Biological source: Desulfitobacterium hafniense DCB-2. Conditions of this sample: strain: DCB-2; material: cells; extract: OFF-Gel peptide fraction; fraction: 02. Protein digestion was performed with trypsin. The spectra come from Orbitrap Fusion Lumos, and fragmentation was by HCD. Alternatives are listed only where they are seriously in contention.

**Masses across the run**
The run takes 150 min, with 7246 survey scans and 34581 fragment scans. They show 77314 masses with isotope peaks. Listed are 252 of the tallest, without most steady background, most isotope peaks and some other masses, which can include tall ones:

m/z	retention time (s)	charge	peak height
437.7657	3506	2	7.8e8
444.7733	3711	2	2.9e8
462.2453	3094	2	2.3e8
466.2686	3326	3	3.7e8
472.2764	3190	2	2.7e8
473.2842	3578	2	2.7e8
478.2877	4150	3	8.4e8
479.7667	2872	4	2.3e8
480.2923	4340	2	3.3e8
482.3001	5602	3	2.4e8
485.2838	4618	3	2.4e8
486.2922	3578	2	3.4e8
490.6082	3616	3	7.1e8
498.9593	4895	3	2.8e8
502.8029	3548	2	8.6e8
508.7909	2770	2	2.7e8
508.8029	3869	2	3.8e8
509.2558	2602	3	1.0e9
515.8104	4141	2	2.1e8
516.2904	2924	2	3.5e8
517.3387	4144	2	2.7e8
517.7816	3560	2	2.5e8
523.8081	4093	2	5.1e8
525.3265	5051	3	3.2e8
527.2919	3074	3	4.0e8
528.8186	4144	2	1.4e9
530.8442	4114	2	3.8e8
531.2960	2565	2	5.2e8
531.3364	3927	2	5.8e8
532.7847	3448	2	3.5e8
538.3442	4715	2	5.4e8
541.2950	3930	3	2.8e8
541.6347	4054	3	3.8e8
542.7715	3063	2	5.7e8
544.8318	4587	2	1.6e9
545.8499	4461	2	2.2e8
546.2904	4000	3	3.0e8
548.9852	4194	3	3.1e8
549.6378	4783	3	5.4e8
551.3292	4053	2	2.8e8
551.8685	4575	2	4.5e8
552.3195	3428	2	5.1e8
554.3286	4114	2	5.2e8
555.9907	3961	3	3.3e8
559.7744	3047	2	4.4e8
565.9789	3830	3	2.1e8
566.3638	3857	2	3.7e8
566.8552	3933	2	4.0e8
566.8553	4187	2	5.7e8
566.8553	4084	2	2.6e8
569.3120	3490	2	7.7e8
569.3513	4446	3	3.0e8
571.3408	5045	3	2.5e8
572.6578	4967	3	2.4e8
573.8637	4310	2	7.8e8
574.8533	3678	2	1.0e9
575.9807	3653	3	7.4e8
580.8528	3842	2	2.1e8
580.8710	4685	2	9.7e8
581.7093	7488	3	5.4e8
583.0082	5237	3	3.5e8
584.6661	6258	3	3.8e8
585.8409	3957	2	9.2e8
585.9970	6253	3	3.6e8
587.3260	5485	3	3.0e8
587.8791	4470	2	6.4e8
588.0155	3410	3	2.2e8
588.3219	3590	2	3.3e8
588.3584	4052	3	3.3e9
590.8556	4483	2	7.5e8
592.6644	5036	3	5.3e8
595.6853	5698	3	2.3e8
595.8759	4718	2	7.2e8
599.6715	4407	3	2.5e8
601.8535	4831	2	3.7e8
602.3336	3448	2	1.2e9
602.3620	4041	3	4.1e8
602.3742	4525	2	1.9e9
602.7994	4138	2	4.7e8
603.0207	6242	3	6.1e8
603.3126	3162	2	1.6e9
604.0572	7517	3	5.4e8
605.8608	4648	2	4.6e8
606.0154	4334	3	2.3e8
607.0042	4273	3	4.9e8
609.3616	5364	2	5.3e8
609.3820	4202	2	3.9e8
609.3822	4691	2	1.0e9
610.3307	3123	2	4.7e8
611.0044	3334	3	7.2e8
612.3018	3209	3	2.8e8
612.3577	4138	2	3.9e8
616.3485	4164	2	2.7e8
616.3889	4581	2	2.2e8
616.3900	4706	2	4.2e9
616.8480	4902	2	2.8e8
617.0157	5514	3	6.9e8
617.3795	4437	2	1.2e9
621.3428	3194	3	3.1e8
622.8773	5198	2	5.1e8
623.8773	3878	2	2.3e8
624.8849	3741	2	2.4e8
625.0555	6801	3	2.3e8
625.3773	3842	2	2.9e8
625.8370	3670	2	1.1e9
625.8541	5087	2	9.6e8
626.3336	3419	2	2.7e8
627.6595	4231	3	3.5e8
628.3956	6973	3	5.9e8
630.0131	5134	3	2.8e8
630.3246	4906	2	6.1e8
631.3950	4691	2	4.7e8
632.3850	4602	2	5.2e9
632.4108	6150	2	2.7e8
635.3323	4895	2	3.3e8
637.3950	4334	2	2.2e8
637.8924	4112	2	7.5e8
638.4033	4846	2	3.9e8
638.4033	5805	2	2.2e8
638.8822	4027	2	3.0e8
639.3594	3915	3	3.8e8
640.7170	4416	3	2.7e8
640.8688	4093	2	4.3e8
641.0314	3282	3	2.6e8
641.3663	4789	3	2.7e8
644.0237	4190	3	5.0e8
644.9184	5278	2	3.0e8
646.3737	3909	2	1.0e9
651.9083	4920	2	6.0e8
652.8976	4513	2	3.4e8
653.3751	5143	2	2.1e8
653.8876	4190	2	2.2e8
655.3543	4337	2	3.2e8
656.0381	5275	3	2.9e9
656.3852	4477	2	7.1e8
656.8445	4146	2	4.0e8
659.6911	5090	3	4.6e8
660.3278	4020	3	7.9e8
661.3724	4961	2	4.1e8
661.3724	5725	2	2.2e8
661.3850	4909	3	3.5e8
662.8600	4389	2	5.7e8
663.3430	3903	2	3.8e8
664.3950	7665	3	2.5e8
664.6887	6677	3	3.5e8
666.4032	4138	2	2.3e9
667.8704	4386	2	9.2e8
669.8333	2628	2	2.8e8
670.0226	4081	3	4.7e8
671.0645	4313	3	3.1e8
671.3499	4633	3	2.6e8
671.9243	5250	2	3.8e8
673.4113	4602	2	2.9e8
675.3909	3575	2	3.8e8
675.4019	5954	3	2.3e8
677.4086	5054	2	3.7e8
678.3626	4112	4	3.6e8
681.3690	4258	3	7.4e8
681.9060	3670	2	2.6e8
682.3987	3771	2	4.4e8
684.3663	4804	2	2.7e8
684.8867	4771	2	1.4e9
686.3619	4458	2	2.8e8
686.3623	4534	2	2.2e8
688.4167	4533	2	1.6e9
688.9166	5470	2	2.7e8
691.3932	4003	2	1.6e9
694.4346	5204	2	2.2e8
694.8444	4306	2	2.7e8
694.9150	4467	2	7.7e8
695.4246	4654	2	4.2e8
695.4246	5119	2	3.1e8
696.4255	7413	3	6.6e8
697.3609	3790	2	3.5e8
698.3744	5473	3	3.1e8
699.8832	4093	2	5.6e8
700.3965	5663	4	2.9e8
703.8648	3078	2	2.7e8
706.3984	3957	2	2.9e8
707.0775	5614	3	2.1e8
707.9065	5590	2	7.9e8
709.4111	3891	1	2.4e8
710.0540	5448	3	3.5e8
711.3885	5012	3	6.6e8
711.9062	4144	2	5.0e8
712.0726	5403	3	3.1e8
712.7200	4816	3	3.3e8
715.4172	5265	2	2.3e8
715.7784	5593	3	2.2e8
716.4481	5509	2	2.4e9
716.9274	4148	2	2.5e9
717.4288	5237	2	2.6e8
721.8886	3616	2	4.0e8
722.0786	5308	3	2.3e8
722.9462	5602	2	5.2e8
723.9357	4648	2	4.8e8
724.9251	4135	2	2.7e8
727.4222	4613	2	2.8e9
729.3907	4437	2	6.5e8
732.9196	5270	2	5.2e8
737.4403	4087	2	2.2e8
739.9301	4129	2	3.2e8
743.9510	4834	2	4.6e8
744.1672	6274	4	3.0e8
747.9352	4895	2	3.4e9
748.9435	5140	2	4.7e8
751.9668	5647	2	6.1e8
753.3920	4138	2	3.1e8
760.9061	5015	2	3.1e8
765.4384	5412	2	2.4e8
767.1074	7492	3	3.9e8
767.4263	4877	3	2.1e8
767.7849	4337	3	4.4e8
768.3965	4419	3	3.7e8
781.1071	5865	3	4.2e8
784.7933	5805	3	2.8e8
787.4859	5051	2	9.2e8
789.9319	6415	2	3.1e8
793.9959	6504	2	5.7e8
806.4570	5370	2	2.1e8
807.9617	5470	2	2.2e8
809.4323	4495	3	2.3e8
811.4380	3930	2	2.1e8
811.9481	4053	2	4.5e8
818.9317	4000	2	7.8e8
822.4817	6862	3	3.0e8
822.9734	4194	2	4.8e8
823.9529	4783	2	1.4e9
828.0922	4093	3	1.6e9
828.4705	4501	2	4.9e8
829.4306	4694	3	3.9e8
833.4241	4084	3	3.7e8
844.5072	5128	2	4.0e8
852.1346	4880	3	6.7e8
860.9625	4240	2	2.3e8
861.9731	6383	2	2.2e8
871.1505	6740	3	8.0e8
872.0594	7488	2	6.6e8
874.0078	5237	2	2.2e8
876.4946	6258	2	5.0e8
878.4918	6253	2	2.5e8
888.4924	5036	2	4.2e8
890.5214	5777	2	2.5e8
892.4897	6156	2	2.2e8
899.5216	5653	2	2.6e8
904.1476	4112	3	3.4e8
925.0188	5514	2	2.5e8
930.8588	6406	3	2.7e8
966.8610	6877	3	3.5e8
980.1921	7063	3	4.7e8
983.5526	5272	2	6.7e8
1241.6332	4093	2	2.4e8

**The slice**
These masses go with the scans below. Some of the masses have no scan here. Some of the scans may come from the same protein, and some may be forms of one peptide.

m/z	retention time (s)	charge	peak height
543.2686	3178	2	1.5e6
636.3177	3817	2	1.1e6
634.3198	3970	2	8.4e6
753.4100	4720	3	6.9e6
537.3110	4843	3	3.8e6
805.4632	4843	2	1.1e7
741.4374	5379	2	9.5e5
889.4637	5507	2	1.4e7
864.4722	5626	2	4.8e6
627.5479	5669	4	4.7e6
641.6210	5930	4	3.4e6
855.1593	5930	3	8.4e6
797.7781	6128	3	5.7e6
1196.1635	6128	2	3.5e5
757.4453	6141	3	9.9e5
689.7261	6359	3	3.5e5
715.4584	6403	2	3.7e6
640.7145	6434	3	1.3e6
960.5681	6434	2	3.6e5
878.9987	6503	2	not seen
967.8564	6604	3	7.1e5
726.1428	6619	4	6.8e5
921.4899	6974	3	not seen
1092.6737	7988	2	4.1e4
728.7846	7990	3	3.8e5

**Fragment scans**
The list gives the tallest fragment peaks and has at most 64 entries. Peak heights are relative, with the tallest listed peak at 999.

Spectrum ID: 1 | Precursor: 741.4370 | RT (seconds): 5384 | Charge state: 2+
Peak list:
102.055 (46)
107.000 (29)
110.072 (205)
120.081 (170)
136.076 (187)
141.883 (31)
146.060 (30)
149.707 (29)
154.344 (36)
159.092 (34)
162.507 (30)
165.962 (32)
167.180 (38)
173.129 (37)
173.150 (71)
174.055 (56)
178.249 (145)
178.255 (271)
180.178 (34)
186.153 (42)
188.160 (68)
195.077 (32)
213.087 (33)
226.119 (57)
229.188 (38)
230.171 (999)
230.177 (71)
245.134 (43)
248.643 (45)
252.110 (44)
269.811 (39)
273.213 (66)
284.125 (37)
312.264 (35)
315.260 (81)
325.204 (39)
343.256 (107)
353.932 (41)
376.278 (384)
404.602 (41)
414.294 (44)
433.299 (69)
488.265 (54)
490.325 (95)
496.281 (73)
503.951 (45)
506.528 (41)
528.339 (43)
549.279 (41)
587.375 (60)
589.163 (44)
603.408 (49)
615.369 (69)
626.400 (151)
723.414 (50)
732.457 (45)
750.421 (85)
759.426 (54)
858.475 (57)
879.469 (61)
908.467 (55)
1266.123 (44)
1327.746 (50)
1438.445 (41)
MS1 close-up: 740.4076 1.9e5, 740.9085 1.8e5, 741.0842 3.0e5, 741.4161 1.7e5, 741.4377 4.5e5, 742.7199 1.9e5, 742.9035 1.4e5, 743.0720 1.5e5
Candidate sequences:
  [TMT6plex]-LFIESTEGK[TMT6plex] (80%)
Peaks accounted for: 102.055: immonium E, 120.081: immonium F, 230.171: intact tag, 315.260: a1, 343.256: b1, 376.278: y1, 433.299: y2, 488.265: y7-NH3²⁺, 490.325: b2, 603.408: b3, 732.457: b4, 750.421: y5, 879.469: y6

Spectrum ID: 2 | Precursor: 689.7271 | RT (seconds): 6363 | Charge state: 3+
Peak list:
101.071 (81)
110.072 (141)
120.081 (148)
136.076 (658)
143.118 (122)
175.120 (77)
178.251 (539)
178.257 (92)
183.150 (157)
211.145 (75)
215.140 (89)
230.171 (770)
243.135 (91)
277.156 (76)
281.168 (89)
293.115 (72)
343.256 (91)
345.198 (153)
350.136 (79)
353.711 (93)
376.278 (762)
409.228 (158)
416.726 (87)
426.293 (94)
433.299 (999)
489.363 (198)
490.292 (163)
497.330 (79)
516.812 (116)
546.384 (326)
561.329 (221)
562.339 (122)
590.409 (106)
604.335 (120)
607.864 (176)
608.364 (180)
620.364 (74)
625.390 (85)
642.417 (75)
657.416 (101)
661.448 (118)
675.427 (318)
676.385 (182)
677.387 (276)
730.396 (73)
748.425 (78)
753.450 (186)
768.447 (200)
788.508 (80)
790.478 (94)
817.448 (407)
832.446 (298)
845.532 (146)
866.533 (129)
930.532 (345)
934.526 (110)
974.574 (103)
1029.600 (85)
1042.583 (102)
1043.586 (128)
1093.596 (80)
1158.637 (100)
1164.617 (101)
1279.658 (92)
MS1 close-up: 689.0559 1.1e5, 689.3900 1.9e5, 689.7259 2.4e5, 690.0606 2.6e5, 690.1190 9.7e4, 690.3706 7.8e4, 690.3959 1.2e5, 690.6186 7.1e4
Candidate sequences:
  [TMT6plex]-M[Oxidation]LAQQLYEGIELGK[TMT6plex] (99%)
Peaks accounted for: 101.071: immonium Q, 136.076: immonium Y, 215.140: int IE-CO, 230.171: intact tag, 243.135: int IE, 277.156: int LY, 293.115: int YE, 350.136: int YEG, 376.278: y1, 426.293: b2-CH4SO, 433.299: y2, 490.292: b2, 497.330: b3-CH4SO, 546.384: y3, 561.329: b3, 625.390: b4-CH4SO, 657.416: y4-H2O, 675.427: y4, 753.450: b5-CH4SO, 788.508: y5, 817.448: b5, 845.532: y6, 866.533: b6-CH4SO, 930.532: b6, 974.574: y7, 1029.600: b7-CH4SO, 1093.596: b7, 1158.637: b8-CH4SO, 1279.658: b9

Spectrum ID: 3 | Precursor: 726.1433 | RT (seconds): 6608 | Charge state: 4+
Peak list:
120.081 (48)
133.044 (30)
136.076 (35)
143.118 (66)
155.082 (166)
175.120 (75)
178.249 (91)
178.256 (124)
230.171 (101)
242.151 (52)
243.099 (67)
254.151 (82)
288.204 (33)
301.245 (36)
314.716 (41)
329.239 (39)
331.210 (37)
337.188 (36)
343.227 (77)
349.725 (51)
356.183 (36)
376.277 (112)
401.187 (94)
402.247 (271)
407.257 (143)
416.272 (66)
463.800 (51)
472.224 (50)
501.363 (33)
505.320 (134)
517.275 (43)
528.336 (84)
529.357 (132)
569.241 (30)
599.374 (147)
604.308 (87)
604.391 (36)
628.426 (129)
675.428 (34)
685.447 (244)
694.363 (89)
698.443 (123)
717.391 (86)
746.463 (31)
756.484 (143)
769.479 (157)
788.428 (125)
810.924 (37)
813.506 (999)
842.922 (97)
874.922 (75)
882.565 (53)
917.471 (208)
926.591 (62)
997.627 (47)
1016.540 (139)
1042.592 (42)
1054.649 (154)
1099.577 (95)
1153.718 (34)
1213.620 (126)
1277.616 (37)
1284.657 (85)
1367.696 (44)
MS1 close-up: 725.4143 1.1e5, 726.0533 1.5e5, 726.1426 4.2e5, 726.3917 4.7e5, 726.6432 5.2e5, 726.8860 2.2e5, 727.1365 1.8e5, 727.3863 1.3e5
Candidate sequences:
  [TMT6plex]-VSIVGAGIAGVPGVM[Oxidation]ANM[Oxidation]VEALSDAGVR (99%)
Peaks accounted for: 155.082: int PG, 175.120: y1, 230.171: intact tag, 242.151: int AGI, 254.151: int GVP, 301.245: a1, 329.239: b1, 331.210: y3, 401.187: int PGVM[Oxidation], 402.247: y4, 416.272: b2, 472.224: int PGVM[Oxidation]A, 501.363: a3, 517.275: y5, 529.357: b3, 604.308: y6, 628.426: b4, 685.447: b5, 717.391: y7, 756.484: b6, 788.428: y8, 813.506: b7, 842.922: y17-CH4SO²⁺, 874.922: y17²⁺, 917.471: y9, 926.591: b8, 997.627: b9, 1016.540: y10, 1054.649: b10, 1099.577: y11-CH4SO, 1153.718: b11, 1213.620: y12-CH4SO, 1277.616: y12, 1284.657: y13-CH4SO

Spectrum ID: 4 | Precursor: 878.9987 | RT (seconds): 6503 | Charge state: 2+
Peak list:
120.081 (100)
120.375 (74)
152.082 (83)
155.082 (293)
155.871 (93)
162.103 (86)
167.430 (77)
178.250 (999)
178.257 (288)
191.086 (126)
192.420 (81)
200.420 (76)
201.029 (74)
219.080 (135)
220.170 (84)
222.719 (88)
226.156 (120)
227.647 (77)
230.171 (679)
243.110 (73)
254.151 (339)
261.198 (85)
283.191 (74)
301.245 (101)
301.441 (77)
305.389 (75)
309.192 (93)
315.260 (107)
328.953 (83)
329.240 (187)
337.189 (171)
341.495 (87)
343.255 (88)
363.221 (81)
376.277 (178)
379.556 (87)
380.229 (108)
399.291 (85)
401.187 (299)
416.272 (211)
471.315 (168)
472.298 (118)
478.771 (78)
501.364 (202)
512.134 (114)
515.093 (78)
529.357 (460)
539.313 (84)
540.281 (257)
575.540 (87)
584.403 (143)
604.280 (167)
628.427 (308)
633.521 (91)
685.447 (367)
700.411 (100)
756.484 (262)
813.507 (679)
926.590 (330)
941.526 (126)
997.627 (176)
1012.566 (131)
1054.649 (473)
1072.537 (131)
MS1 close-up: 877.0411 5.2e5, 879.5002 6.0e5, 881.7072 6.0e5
Relative to scan 3, this peptide measures about 1144.56 Da lighter. The peaks in common include that scan's b3, b4, b5, b6, b7, b8, b9 and b10.
Candidate sequences:
  [TMT6plex]-VSIVGAGIAGVPGVM[Oxidation]AN (50%)
  [TMT6plex]-VSIVGAGIAGVP[Oxidation]GVMAN (50%)
The fragments leave the site open.
Peaks accounted for (first sequence): 230.171: intact tag, 254.151: int GVP, 301.245: a1, 329.240: b1, 401.187: int PGVM[Oxidation], 416.272: b2, 501.364: a3, 529.357: b3, 540.281: y6-CH4SO, 604.280: y6, 628.427: b4, 685.447: b5, 756.484: b6, 813.507: b7, 926.590: b8, 997.627: b9, 1054.649: b10

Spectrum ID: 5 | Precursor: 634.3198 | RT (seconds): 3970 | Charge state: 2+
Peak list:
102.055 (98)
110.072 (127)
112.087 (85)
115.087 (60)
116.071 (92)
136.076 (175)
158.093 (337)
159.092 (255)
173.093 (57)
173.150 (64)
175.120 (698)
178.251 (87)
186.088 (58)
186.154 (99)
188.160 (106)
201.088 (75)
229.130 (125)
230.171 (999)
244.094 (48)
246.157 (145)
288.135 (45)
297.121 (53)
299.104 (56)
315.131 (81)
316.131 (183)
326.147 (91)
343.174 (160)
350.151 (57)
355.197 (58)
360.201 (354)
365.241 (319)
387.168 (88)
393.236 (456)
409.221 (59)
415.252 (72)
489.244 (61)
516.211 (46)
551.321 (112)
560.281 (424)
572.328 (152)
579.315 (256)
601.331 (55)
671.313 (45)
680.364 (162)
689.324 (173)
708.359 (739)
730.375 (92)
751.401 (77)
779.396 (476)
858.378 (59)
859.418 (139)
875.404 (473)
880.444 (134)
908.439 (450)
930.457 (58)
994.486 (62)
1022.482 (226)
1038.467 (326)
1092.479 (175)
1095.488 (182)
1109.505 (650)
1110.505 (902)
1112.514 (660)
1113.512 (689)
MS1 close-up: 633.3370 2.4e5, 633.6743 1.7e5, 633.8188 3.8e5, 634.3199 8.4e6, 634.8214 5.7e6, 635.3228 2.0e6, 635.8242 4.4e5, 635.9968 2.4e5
Candidate sequences:
  [TMT6plex]-YWEAENAR (99%)
Peaks accounted for: 102.055: immonium E, 112.087: immonium R-NH3, 136.076: immonium Y, 158.093: y1-NH3, 159.092: immonium W, 173.093: int EA-CO, 175.120: y1, 186.088: int NA, 201.088: int EA, 229.130: y2-NH3, 230.171: intact tag, 244.094: int EN, 246.157: y2, 288.135: int WE-CO, 297.121: int AEN-H2O, 315.131: int AEN, 316.131: int WE, 343.174: y3-NH3, 360.201: y3, 365.241: a1, 387.168: int WEA, 393.236: b1, 489.244: y4, 516.211: int WEAE, 551.321: a2, 560.281: y5, 579.315: b2, 671.313: y6-H2O, 680.364: a3, 689.324: y6, 708.359: b3, 751.401: a4, 779.396: b4, 858.378: y7-NH3, 875.404: y7, 880.444: a5, 908.439: b5, 994.486: a6, 1022.482: b6

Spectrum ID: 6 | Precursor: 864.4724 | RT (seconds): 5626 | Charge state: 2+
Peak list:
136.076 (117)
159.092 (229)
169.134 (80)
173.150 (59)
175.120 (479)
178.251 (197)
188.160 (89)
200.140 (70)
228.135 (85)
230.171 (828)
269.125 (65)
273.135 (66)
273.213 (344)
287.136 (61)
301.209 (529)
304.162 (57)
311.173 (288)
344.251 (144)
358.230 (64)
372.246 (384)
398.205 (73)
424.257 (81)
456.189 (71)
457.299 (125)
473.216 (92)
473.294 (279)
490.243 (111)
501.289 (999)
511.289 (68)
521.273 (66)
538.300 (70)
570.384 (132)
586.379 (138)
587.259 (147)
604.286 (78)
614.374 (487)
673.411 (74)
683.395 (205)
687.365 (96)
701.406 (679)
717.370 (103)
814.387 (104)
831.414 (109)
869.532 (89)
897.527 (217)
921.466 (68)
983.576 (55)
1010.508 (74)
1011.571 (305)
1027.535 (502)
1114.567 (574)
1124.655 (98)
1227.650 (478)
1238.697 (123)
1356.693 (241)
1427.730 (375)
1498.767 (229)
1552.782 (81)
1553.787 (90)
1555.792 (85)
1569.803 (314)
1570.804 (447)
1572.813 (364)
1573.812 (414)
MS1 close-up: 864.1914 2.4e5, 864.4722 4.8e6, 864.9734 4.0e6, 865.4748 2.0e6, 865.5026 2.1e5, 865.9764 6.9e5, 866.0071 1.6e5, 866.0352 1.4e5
Candidate sequences:
  [TMT6plex]-AAEISPVNLNWER (99%)
Peaks accounted for: 159.092: immonium W, 175.120: y1, 200.140: int NL-CO, 228.135: int NL, 230.171: intact tag, 273.213: a1, 287.136: y2-NH3, 301.209: b1, 304.162: y2, 311.173: int PVN, 344.251: a2, 372.246: b2, 398.205: int SPVN, 424.257: int PVNL, 473.216: y3-NH3, 473.294: a3, 490.243: y3, 501.289: b3, 538.300: int PVNLN, 586.379: a4, 587.259: y4-NH3, 604.286: y4, 614.374: b4, 673.411: a5, 683.395: b5-H2O, 701.406: b5, 717.370: y5, 814.387: y6-NH3, 831.414: y6, 869.532: a7, 897.527: b7, 983.576: a8, 1010.508: y8-NH3, 1011.571: b8, 1027.535: y8, 1114.567: y9, 1124.655: b9, 1227.650: y10, 1238.697: b10, 1356.693: y11, 1427.730: y12

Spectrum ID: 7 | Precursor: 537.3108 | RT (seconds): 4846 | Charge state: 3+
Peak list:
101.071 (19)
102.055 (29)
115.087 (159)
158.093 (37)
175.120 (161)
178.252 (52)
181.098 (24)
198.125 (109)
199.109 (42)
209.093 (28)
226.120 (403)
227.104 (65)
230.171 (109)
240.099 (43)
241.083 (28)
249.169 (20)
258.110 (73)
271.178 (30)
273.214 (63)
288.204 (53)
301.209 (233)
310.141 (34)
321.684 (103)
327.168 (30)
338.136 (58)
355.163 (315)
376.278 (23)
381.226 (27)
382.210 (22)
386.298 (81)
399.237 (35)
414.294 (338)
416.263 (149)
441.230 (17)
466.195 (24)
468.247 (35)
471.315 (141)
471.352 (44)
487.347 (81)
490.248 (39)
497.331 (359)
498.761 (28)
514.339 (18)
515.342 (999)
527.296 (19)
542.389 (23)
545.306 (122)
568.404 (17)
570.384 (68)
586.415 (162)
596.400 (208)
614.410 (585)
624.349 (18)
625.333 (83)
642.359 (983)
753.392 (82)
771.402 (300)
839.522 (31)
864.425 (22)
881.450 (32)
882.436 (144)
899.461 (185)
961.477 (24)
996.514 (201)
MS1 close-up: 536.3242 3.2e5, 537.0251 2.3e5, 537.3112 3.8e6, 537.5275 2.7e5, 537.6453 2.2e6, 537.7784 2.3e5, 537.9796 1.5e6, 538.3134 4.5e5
Candidate sequences:
  [TMT6plex]-AITVPQEPEQLR (99%)
Peaks accounted for: 101.071: immonium Q, 102.055: immonium E, 158.093: y1-NH3, 175.120: y1, 198.125: int PQ-CO, 199.109: int EP-CO, 209.093: int EP-H2O, 226.120: int PQ, 227.104: int EP, 230.171: intact tag, 240.099: int QE-H2O, 258.110: int QE, 271.178: y2-NH3, 273.214: a1, 288.204: y2, 301.209: b1, 321.684: y5²⁺, 355.163: int PQE, 386.298: a2, 399.237: y3-NH3, 414.294: b2, 416.263: y3, 441.230: y7-H2O²⁺, 468.247: int PEQL, 487.347: a3, 490.248: y8-NH3²⁺, 497.331: b3-H2O, 498.761: y8²⁺, 515.342: b3, 527.296: y4-H2O, 545.306: y4, 586.415: a4, 596.400: b4-H2O, 614.410: b4, 624.349: y5-H2O, 625.333: y5-NH3, 642.359: y5, 753.392: y6-H2O, 771.402: y6, 839.522: b6, 881.450: y7-H2O, 882.436: y7-NH3, 899.461: y7, 996.514: y8

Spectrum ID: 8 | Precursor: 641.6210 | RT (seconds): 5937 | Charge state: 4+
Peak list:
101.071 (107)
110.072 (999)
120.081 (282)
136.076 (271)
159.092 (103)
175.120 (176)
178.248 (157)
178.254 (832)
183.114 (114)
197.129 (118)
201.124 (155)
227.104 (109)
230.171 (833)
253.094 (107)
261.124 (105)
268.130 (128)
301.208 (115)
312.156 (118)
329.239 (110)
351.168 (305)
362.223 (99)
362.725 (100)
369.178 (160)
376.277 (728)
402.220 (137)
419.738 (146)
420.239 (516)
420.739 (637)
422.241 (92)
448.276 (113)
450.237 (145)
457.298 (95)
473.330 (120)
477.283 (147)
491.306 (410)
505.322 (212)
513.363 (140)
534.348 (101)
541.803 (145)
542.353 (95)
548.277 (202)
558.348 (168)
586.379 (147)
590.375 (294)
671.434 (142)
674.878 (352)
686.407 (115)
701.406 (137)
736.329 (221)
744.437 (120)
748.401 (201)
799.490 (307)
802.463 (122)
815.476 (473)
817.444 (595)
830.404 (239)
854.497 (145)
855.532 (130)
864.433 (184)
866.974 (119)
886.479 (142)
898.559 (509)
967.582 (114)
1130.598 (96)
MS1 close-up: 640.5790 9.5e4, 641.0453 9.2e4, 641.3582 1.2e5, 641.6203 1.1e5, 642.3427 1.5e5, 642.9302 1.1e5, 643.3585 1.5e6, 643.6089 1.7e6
Candidate sequences:
  [TMT6plex]-VTQIQVPTHDVADVLQVDK[TMT6plex] (99%)
Peaks accounted for: 101.071: immonium Q, 110.072: immonium H, 230.171: intact tag, 329.239: b1, 376.277: y1, 491.306: y2, 558.348: b3, 590.375: y3, 671.434: b4, 674.878: b10²⁺, 701.406: y4-NH3, 799.490: b5, 817.444: b13²⁺, 866.974: b14²⁺, 898.559: b6

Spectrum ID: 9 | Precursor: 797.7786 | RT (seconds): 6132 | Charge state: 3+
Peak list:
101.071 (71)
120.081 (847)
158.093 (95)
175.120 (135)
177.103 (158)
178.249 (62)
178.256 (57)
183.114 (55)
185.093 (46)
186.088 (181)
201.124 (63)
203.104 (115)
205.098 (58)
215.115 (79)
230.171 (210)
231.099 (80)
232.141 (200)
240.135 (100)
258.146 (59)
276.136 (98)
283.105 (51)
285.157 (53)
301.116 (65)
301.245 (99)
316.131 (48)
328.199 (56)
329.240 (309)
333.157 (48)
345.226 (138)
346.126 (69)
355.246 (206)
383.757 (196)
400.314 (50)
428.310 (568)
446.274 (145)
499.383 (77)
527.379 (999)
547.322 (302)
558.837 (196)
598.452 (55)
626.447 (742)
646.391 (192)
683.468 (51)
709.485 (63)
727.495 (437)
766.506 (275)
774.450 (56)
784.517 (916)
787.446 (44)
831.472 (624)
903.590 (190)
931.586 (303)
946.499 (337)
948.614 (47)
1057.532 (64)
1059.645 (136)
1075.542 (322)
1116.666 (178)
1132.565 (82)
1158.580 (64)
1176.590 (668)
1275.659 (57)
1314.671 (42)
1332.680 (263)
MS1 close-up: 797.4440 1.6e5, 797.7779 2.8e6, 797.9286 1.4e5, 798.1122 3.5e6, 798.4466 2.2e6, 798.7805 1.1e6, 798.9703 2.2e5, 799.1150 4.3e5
Candidate sequences:
  [TMT6plex]-VVVVTGFQGVTEDGQVTTLGR (99%)
Peaks accounted for: 101.071: immonium Q, 120.081: immonium F, 158.093: y1-NH3, 175.120: y1, 177.103: int GF-CO, 183.114: int VT-H2O, 185.093: int TT-H2O, 186.088: int QG, 201.124: int VT, 203.104: int TT, 205.098: int GF, 215.115: y2-NH3, 230.171: intact tag, 231.099: int TE, 232.141: y2, 240.135: int VTG-H2O, 258.146: int VTG, 276.136: int FQ, 285.157: int QGV, 301.116: int DGQ, 301.245: a1, 328.199: y3-NH3, 329.240: b1, 333.157: int GFQ, 345.226: y3, 346.126: int TED, 400.314: a2, 428.310: b2, 446.274: y4, 499.383: a3, 527.379: b3, 547.322: y5, 598.452: a4, 626.447: b4, 646.391: y6, 709.485: b5-H2O, 727.495: b5, 766.506: b6-H2O, 774.450: y7, 784.517: b6, 831.472: y8, 903.590: a7, 931.586: b7, 946.499: y9, 1057.532: y10-H2O, 1059.645: b8, 1075.542: y10, 1116.666: b9, 1158.580: y11-H2O, 1176.590: y11, 1275.659: y12, 1314.671: y13-H2O, 1332.680: y13

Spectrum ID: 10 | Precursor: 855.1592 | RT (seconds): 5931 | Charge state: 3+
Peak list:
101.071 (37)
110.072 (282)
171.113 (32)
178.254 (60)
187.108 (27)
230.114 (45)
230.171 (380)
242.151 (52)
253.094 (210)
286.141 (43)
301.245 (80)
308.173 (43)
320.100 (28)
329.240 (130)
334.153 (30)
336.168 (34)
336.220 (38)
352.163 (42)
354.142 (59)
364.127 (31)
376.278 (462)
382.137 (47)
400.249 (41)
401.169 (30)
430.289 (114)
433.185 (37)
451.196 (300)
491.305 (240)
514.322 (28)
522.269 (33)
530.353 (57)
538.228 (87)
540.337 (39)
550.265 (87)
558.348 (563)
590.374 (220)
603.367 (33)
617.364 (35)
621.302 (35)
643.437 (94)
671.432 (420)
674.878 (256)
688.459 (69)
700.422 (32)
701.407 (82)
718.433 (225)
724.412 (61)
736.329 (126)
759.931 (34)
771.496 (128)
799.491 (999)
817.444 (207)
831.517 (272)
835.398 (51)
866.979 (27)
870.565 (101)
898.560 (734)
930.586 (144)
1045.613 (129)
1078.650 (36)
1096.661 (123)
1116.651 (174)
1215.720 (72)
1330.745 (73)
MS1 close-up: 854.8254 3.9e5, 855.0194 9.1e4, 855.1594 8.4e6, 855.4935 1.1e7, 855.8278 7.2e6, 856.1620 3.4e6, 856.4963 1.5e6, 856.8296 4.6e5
The same neutral mass as scan 8, in a different charge state and at about the same time. Recurring here: that scan's b5, b6, b10²⁺, b13²⁺, b14²⁺, y1, y2 and y3.
Candidate sequences:
  [TMT6plex]-VTQIQVPTHDVADVLQVDK[TMT6plex] (99%)
Peaks accounted for: 101.071: immonium Q, 110.072: immonium H, 171.113: int VA, 230.114: int TQ, 230.171: intact tag, 242.151: int QI, 253.094: int HD, 286.141: int DVA, 301.245: a1, 329.240: b1, 336.168: int PTH, 352.163: int HDV, 354.142: int THD, 376.278: y1, 401.169: int DVAD, 430.289: b2, 451.196: int PTHD, 491.305: y2, 530.353: a3, 540.337: b3-H2O, 550.265: int PTHDV, 558.348: b3, 590.374: y3, 617.364: b9²⁺, 621.302: int PTHDVA, 643.437: a4, 671.432: b4, 674.878: b10²⁺, 700.422: y4-H2O, 701.407: y4-NH3, 718.433: y4, 724.412: b11²⁺, 759.931: b12²⁺, 771.496: a5, 799.491: b5, 817.444: b13²⁺, 831.517: y5, 866.979: b14²⁺, 870.565: a6, 898.560: b6, 930.586: y6, 1045.613: y7, 1078.650: b8-H2O, 1096.661: b8, 1116.651: y8, 1215.720: y9, 1330.745: y10

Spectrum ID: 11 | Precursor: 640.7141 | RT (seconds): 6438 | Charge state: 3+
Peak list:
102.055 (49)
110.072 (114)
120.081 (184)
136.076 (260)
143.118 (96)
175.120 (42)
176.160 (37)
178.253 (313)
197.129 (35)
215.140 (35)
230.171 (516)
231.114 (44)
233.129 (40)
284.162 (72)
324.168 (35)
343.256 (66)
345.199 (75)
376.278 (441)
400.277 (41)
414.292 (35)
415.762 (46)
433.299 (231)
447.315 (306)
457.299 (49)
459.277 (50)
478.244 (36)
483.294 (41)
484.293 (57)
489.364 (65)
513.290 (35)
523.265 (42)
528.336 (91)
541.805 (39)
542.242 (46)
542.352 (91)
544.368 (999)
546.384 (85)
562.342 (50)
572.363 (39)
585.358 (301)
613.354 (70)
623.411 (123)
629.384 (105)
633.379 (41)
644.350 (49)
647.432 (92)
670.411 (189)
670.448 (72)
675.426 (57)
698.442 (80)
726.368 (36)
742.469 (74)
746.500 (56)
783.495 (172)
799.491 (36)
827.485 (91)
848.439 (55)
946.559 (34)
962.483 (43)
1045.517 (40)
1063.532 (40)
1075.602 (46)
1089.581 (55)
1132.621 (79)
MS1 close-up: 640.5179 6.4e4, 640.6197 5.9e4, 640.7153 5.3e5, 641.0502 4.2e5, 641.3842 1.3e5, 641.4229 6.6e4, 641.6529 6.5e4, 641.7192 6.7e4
Compared with scan 2, the neutral mass is about 147.04 Da lighter. Shared peaks include that scan's y1, y2, y3 and y4. Moved by the same mass: that scan's b2 to 343.256 (b1 here), b3 to 414.292 (b2 here), b5 to 670.411 (b4 here), b6 to 783.495 (b5 here), b7 to 946.559 (b6 here).
Candidate sequences:
  [TMT6plex]-LAQQLYEGIELGK[TMT6plex] (99%)
Peaks accounted for: 102.055: immonium E, 136.076: immonium Y, 230.171: intact tag, 343.256: b1, 376.278: y1, 414.292: b2, 433.299: y2, 542.352: b3, 546.384: y3, 670.411: b4, 675.426: y4, 783.495: b5, 946.559: b6, 1075.602: b7, 1132.621: b8

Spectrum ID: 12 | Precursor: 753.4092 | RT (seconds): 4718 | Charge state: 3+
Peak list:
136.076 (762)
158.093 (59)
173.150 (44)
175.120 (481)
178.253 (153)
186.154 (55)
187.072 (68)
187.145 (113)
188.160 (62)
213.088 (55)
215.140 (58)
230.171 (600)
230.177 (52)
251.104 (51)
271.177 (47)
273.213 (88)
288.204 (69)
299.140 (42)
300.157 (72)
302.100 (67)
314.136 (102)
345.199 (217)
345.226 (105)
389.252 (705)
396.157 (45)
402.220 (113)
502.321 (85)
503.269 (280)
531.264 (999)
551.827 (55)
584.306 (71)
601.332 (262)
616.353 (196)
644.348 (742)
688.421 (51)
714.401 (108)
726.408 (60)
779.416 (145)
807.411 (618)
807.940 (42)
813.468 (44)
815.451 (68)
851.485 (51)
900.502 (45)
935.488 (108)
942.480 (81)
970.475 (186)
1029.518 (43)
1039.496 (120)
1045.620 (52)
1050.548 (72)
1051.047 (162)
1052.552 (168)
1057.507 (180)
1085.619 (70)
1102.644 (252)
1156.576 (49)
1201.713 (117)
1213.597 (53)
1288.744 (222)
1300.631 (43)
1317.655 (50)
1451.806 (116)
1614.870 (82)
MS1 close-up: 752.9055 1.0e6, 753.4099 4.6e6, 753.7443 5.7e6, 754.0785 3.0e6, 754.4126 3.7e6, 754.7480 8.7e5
Candidate sequences:
  [TMT6plex]-DGEIYYSVGSK[TMT6plex]PDTIR (99%)
Peaks accounted for: 136.076: immonium Y, 158.093: y1-NH3, 175.120: y1, 187.072: int GE, 187.145: int TI-CO, 213.088: int PD, 215.140: int TI, 230.171: intact tag, 251.104: int YS, 271.177: y2-NH3, 288.204: y2, 300.157: int GEI, 314.136: int PDT, 345.199: b1, 389.252: y3, 402.220: b2, 502.321: int GSK[TMT6plex], 503.269: a3, 531.264: b3, 551.827: y8²⁺, 584.306: y5-NH3, 601.332: y5, 616.353: a4, 644.348: b4, 726.408: y11²⁺, 779.416: a5, 807.411: b5, 807.940: y12²⁺, 935.488: b13²⁺, 942.480: a6, 970.475: b6, 1029.518: a7, 1039.496: b7-H2O, 1045.620: y7, 1057.507: b7, 1085.619: y8-NH3, 1102.644: y8, 1156.576: b8, 1201.713: y9, 1213.597: b9, 1288.744: y10, 1300.631: b10, 1451.806: y11, 1614.870: y12

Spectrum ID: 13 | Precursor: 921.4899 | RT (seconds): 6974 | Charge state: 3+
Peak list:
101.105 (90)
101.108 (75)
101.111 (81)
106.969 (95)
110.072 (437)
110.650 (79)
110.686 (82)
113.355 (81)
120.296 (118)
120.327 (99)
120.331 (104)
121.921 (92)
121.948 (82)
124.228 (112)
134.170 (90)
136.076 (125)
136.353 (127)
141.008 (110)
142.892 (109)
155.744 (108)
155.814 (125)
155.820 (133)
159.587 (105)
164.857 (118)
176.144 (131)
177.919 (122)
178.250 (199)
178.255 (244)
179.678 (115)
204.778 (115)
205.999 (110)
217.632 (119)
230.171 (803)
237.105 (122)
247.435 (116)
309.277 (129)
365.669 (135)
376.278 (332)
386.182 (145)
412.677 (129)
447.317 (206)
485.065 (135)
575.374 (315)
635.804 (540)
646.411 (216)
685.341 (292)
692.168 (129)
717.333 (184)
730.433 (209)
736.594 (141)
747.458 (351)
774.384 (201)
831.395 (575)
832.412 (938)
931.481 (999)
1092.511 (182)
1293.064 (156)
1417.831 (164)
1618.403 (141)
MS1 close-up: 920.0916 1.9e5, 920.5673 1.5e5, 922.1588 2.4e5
Candidate sequences:
  [TMT6plex]-YYEFVHSDYLDQILTAGAAK[TMT6plex] (99%)
Peaks accounted for: 110.072: immonium H, 136.076: immonium Y, 230.171: intact tag, 376.278: y1, 447.317: y2, 575.374: y4, 635.804: b8²⁺, 646.411: y5, 685.341: b3, 717.333: b9²⁺, 730.433: y6-NH3, 747.458: y6, 831.395: b11²⁺, 832.412: b4, 931.481: b5

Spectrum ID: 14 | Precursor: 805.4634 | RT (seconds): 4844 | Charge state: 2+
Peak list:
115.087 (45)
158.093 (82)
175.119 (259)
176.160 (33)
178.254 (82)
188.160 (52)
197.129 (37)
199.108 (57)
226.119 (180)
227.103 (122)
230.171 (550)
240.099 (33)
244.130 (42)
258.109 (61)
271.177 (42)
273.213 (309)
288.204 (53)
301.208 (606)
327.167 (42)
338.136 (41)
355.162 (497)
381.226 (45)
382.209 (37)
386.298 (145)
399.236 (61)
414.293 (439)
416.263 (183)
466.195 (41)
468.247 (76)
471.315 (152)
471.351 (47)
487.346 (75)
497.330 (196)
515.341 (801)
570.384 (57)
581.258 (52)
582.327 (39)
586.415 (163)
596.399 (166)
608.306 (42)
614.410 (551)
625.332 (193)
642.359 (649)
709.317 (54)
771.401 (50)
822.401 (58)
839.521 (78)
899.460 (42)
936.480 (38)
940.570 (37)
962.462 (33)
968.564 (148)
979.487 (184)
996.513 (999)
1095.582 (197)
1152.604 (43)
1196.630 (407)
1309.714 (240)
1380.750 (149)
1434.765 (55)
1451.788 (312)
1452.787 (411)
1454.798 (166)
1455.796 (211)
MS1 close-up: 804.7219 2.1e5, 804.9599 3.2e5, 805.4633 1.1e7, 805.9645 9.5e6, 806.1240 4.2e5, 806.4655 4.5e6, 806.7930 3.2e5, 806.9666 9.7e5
The same neutral mass as scan 7, at another charge and at about the same time. Shared peaks include that scan's b6, y1, y2, y3, y5, y6, y7 and y8.
Candidate sequences:
  [TMT6plex]-AITVPQEPEQLR (99%)
Peaks accounted for: 158.093: y1-NH3, 175.119: y1, 197.129: int VP, 199.108: int EP-CO, 226.119: int PQ, 227.103: int EP, 230.171: intact tag, 240.099: int QE-H2O, 258.109: int QE, 271.177: y2-NH3, 273.213: a1, 288.204: y2, 301.208: b1, 355.162: int PQE, 386.298: a2, 399.236: y3-NH3, 414.293: b2, 416.263: y3, 468.247: int PEQL, 487.346: a3, 497.330: b3-H2O, 515.341: b3, 581.258: int PQEPE, 586.415: a4, 596.399: b4-H2O, 614.410: b4, 625.332: y5-NH3, 642.359: y5, 709.317: int PQEPEQ, 771.401: y6, 839.521: b6, 899.460: y7, 940.570: a7, 968.564: b7, 979.487: y8-NH3, 996.513: y8, 1095.582: y9, 1196.630: y10, 1309.714: y11

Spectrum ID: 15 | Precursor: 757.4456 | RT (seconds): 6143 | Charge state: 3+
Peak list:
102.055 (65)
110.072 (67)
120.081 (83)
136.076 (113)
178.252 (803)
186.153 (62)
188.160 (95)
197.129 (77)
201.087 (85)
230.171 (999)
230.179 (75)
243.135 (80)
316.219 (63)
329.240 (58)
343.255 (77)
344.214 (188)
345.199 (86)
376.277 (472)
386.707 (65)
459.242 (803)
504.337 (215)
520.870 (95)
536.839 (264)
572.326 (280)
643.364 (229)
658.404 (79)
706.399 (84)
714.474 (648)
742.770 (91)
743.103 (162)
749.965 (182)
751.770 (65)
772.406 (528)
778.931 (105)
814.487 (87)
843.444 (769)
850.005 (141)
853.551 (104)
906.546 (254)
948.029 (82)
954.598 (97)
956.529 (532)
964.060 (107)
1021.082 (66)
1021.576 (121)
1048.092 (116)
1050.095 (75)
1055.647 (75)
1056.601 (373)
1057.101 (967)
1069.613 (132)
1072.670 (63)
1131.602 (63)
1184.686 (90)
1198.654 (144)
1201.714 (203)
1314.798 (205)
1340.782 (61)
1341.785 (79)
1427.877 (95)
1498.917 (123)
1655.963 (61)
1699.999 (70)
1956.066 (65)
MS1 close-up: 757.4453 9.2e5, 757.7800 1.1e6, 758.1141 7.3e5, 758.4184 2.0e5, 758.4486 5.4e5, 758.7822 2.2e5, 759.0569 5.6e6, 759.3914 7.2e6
Candidate sequences:
  [TMT6plex]-NDLAEAIIETTRPIQK[TMT6plex] (99%)
Peaks accounted for: 102.055: immonium E, 201.087: int AE, 230.171: intact tag, 243.135: int IE, 316.219: a1, 344.214: b1, 376.277: y1, 459.242: b2, 504.337: y2, 536.839: y7²⁺, 572.326: b3, 643.364: b4, 714.474: y4, 749.965: y11²⁺, 751.770: precursor-NH3³⁺, 772.406: b5, 778.931: b12²⁺, 814.487: y12²⁺, 843.444: b6, 850.005: y13²⁺, 853.551: y5-NH3, 906.546: y14²⁺, 948.029: b15²⁺, 954.598: y6-NH3, 956.529: b7, 964.060: y15²⁺, 1055.647: y7-NH3, 1069.613: b8, 1072.670: y7, 1184.686: y8-NH3, 1198.654: b9, 1201.714: y8, 1314.798: y9, 1427.877: y10, 1498.917: y11

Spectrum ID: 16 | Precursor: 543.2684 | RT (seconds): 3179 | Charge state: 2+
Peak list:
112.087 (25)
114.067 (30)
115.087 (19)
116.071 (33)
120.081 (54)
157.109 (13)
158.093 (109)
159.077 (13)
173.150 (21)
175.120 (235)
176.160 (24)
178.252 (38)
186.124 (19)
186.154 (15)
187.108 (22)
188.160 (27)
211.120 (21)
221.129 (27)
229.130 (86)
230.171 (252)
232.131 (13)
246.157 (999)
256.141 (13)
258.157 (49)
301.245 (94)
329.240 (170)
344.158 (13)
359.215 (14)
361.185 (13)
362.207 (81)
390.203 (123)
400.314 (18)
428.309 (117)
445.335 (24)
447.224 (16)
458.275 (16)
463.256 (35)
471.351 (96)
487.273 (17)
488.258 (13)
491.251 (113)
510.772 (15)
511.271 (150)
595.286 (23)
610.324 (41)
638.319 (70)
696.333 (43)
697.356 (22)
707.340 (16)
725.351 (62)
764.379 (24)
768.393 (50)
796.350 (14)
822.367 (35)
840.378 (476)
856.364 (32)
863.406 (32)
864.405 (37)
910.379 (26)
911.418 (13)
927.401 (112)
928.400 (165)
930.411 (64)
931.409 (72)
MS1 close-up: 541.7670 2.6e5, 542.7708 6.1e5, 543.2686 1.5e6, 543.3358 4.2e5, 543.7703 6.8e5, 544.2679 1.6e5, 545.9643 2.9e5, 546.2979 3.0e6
Candidate sequences:
  [TMT6plex]-C[Carbamidomethyl]TFSDAR (99%)
Peaks accounted for: 112.087: immonium R-NH3, 120.081: immonium F, 157.109: y1-H2O, 158.093: y1-NH3, 175.120: y1, 229.130: y2-NH3, 230.171: intact tag, 246.157: y2, 344.158: y3-NH3, 361.185: y3, 362.207: a1, 390.203: b1, 463.256: a2, 491.251: b2, 595.286: y5, 610.324: a3, 638.319: b3, 696.333: y6, 697.356: a4, 707.340: b4-H2O, 725.351: b4, 822.367: b5-H2O, 840.378: b5, 911.418: b6

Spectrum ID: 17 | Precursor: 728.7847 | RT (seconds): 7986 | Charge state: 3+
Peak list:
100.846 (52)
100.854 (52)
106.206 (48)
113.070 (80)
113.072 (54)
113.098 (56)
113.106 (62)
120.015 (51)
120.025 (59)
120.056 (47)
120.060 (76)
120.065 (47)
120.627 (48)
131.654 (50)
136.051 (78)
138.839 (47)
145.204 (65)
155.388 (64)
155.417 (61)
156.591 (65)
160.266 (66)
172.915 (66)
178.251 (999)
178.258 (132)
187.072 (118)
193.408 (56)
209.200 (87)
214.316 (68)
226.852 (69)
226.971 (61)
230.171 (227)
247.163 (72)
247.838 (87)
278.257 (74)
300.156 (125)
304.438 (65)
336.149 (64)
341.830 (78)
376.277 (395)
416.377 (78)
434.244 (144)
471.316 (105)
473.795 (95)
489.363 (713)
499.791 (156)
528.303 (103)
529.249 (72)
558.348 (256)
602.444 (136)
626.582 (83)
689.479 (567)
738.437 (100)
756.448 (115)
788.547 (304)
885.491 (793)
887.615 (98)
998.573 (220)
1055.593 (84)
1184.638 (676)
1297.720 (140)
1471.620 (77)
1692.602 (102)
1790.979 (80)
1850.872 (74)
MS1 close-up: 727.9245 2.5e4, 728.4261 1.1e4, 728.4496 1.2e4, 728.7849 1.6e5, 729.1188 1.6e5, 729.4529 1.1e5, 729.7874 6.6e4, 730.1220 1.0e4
Candidate sequences:
  [TMT6plex]-QLSPTELGEIVVSILK[TMT6plex] (99%)
Peaks accounted for: 187.072: int GE, 230.171: intact tag, 300.156: int ELG, 376.277: y1, 471.316: b2, 489.363: y2, 558.348: b3, 602.444: y3, 689.479: y4, 738.437: b5-H2O, 756.448: b5, 788.547: y5, 885.491: b6, 887.615: y6, 998.573: b7, 1055.593: b8, 1184.638: b9, 1297.720: b10

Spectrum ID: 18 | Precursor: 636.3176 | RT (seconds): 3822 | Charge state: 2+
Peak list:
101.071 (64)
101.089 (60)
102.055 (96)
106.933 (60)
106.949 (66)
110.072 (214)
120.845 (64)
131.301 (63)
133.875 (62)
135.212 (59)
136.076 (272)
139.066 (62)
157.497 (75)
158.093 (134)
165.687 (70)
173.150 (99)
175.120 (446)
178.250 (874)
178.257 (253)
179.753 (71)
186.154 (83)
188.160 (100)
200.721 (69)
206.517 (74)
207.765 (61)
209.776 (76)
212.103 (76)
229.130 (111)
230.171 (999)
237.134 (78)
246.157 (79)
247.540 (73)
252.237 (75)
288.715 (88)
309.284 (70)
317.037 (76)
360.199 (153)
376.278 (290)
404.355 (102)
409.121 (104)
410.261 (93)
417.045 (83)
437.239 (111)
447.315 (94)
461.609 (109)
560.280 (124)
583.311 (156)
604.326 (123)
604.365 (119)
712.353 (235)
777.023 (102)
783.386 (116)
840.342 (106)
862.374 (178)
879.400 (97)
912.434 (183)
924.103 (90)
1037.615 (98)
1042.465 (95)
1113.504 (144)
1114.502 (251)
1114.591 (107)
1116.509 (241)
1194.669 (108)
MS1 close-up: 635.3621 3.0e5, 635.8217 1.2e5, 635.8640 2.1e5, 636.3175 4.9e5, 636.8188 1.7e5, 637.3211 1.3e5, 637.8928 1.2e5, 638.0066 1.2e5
Compared with scan 5, the neutral mass is about 4.00 Da heavier. Recurring here: that scan's y1, y2, y3 and y5. Moved by the same mass: scan 5's b2 to 583.311, b3 to 712.353, b4 to 783.386, b5 to 912.434, y7 to 879.400.
Candidate sequences:
  [TMT6plex]-YW[Trp->Kynurenin]EAENAR (90%)
Peaks accounted for: 102.055: immonium E, 136.076: immonium Y, 158.093: y1-NH3, 175.120: y1, 229.130: y2-NH3, 230.171: intact tag, 246.157: y2, 360.199: y3, 560.280: y5, 583.311: b2, 712.353: b3, 783.386: b4, 862.374: y7-NH3, 879.400: y7, 912.434: b5

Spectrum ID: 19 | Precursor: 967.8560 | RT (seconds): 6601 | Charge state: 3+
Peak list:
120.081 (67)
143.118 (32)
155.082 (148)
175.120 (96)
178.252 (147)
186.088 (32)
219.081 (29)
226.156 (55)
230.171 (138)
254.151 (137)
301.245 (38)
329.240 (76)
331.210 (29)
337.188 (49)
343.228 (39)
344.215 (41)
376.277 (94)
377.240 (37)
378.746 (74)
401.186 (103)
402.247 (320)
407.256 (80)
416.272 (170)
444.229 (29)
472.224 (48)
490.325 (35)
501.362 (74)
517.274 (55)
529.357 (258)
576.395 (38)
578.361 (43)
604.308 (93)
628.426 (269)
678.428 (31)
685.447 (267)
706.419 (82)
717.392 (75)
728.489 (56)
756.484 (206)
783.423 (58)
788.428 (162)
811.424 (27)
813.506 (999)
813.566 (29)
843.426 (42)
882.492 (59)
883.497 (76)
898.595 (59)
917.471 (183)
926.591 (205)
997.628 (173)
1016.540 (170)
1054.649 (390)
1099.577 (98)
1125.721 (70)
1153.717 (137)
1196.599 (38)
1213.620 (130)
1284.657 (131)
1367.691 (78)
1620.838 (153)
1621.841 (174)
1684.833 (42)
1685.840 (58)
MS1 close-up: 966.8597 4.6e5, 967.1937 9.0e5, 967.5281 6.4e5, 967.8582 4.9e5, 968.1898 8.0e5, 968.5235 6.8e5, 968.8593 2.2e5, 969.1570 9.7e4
The same neutral mass as scan 3, at another charge and at about the same time. Recurring here: scan 3's y3, y4, y5, y6, y7, y8, y9 and y10.
Candidate sequences:
  [TMT6plex]-VSIVGAGIAGVPGVM[Oxidation]ANM[Oxidation]VEALSDAGVR (99%)
Peaks accounted for: 155.082: int PG, 175.120: y1, 186.088: int AN, 219.081: int M[Oxidation]A, 230.171: intact tag, 254.151: int GVP, 301.245: a1, 329.240: b1, 331.210: y3, 401.186: int PGVM[Oxidation], 402.247: y4, 416.272: b2, 472.224: int PGVM[Oxidation]A, 501.362: a3, 517.274: y5, 529.357: b3, 604.308: y6, 628.426: b4, 685.447: b5, 717.392: y7, 728.489: a6, 756.484: b6, 788.428: y8, 813.506: b7, 898.595: a8, 917.471: y9, 926.591: b8, 997.628: b9, 1016.540: y10, 1054.649: b10, 1099.577: y11-CH4SO, 1125.721: a11, 1153.717: b11, 1213.620: y12-CH4SO, 1284.657: y13-CH4SO, 1684.833: y17-CH4SO, 1685.840: y17-CH4SO iso1

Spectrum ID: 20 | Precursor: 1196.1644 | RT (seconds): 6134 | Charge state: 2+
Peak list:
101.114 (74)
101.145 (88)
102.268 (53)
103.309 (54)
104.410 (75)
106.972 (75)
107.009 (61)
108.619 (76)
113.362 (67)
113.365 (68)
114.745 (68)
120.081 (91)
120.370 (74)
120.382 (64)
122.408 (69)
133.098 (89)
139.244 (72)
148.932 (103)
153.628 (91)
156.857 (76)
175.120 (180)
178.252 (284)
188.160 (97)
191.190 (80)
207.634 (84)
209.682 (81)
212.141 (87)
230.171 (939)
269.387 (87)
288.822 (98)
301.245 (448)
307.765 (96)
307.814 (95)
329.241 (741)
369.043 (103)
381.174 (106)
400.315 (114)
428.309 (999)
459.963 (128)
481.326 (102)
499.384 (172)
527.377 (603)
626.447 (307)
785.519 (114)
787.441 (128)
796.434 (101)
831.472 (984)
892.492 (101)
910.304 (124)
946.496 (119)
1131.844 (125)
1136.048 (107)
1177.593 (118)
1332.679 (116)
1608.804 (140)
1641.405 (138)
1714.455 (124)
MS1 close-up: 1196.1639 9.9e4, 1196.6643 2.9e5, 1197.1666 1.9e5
Same neutral mass as scan 9, at another charge and at about the same time. The peaks in common include scan 9's b1, b2, b3, b4, y1, y8, y9 and y13.
Candidate sequences:
  [TMT6plex]-VVVVTGFQGVTEDGQVTTLGR (90%)
Peaks accounted for: 120.081: immonium F, 175.120: y1, 230.171: intact tag, 301.245: a1, 329.241: b1, 400.315: a2, 428.309: b2, 499.384: a3, 527.377: b3, 626.447: b4, 831.472: y8, 946.496: y9, 1332.679: y13

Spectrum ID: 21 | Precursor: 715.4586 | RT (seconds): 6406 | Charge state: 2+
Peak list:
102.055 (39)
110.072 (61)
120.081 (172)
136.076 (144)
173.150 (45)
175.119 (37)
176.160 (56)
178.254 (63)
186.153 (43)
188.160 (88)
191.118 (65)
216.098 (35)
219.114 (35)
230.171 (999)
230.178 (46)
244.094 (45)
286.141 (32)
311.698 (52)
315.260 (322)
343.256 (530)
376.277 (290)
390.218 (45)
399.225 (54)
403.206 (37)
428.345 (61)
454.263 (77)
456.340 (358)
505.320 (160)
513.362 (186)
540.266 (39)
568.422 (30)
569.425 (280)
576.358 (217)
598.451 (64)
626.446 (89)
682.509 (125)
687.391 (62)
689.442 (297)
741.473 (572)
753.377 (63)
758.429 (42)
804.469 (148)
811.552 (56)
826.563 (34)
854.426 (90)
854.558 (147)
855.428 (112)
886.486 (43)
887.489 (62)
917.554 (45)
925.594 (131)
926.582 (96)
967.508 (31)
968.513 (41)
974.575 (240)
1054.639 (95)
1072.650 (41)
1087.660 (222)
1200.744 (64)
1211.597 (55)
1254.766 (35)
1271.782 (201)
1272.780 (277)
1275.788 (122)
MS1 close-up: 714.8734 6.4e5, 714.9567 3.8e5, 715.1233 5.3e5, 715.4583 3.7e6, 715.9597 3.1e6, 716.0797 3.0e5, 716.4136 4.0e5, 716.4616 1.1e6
Candidate sequences:
  [TMT6plex]-LLGLDLAEK[TMT6plex] (99%)
Peaks accounted for: 102.055: immonium E, 230.171: intact tag, 286.141: int GLD, 315.260: a1, 343.256: b1, 376.277: y1, 399.225: int LGLD, 428.345: a2, 456.340: b2, 505.320: y2, 513.362: b3, 576.358: y3, 598.451: a4, 626.446: b4, 689.442: y4, 741.473: b5, 804.469: y5, 826.563: a6, 854.558: b6, 917.554: y6, 925.594: b7, 974.575: y7, 1054.639: b8, 1087.660: y8

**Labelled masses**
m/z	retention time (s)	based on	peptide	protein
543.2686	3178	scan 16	[TMT6plex]-C[Carbamidomethyl]TFSDAR	Aspartokinase (B8FQY9)
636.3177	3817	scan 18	[TMT6plex]-YW[Trp->Kynurenin]EAENAR	DUF3893 domain-containing protein (B8FVS6)
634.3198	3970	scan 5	[TMT6plex]-YWEAENAR	DUF3893 domain-containing protein (B8FVS6)
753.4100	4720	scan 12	[TMT6plex]-DGEIYYSVGSK[TMT6plex]PDTIR	DUF3893 domain-containing protein (B8FVS6)
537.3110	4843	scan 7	[TMT6plex]-AITVPQEPEQLR	trpS
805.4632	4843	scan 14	[TMT6plex]-AITVPQEPEQLR	trpS
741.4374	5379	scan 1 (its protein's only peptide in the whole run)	[TMT6plex]-LFIESTEGK[TMT6plex] (uncertain)	histidine kinase (B8FZ23), if the peptide is right (rests on one peptide)
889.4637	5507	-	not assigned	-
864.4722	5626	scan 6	[TMT6plex]-AAEISPVNLNWER	DUF3893 domain-containing protein (B8FVS6)
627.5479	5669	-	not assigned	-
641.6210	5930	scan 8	[TMT6plex]-VTQIQVPTHDVADVLQVDK[TMT6plex]	Aspartokinase (B8FQY9)
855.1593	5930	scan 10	[TMT6plex]-VTQIQVPTHDVADVLQVDK[TMT6plex]	Aspartokinase (B8FQY9)
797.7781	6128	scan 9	[TMT6plex]-VVVVTGFQGVTEDGQVTTLGR	Aspartokinase (B8FQY9)
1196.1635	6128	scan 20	[TMT6plex]-VVVVTGFQGVTEDGQVTTLGR	Aspartokinase (B8FQY9)
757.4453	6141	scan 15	[TMT6plex]-NDLAEAIIETTRPIQK[TMT6plex]	trpS
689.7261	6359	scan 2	[TMT6plex]-M[Oxidation]LAQQLYEGIELGK[TMT6plex]	topA
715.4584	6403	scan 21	[TMT6plex]-LLGLDLAEK[TMT6plex]	topA
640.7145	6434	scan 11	[TMT6plex]-LAQQLYEGIELGK[TMT6plex]	topA
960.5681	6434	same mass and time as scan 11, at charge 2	[TMT6plex]-LAQQLYEGIELGK[TMT6plex]	topA
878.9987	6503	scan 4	[TMT6plex]-VSIVGAGIAGVPGVM[Oxidation]AN (site uncertain)	Aspartokinase (B8FQY9)
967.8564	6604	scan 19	[TMT6plex]-VSIVGAGIAGVPGVM[Oxidation]ANM[Oxidation]VEALSDAGVR	Aspartokinase (B8FQY9)
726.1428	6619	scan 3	[TMT6plex]-VSIVGAGIAGVPGVM[Oxidation]ANM[Oxidation]VEALSDAGVR	Aspartokinase (B8FQY9)
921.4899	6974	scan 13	[TMT6plex]-YYEFVHSDYLDQILTAGAAK[TMT6plex]	trpS
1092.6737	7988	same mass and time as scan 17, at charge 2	[TMT6plex]-QLSPTELGEIVVSILK[TMT6plex]	topA
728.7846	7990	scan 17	[TMT6plex]-QLSPTELGEIVVSILK[TMT6plex]	topA

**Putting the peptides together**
- Scans 2, 11, 17 and 21: 4 peptides of DNA topoisomerase 1 (topA, B8FRH3). These scans cover residues 97-105, 276-289 and 500-515 of its 696 residues.
- Scans 3, 4, 8, 9, 10, 16, 19 and 20: 5 peptides of Aspartokinase (Dhaf_3659, B8FQY9). These scans cover residues 135-155, 235-241, 273-291 and 346-373 of its 409 residues.
- Scans 5, 6, 12 and 18: 3 peptides of DUF3893 domain-containing protein (Dhaf_0647, B8FVS6). These scans cover residues 112-124, 722-737 and 807-814 of its 854 residues.
- Scans 7, 13, 14 and 15: 3 peptides of Tryptophan--tRNA ligase (trpS, B8FS34). These scans cover residues 44-55, 273-288 and 290-309 of its 331 residues.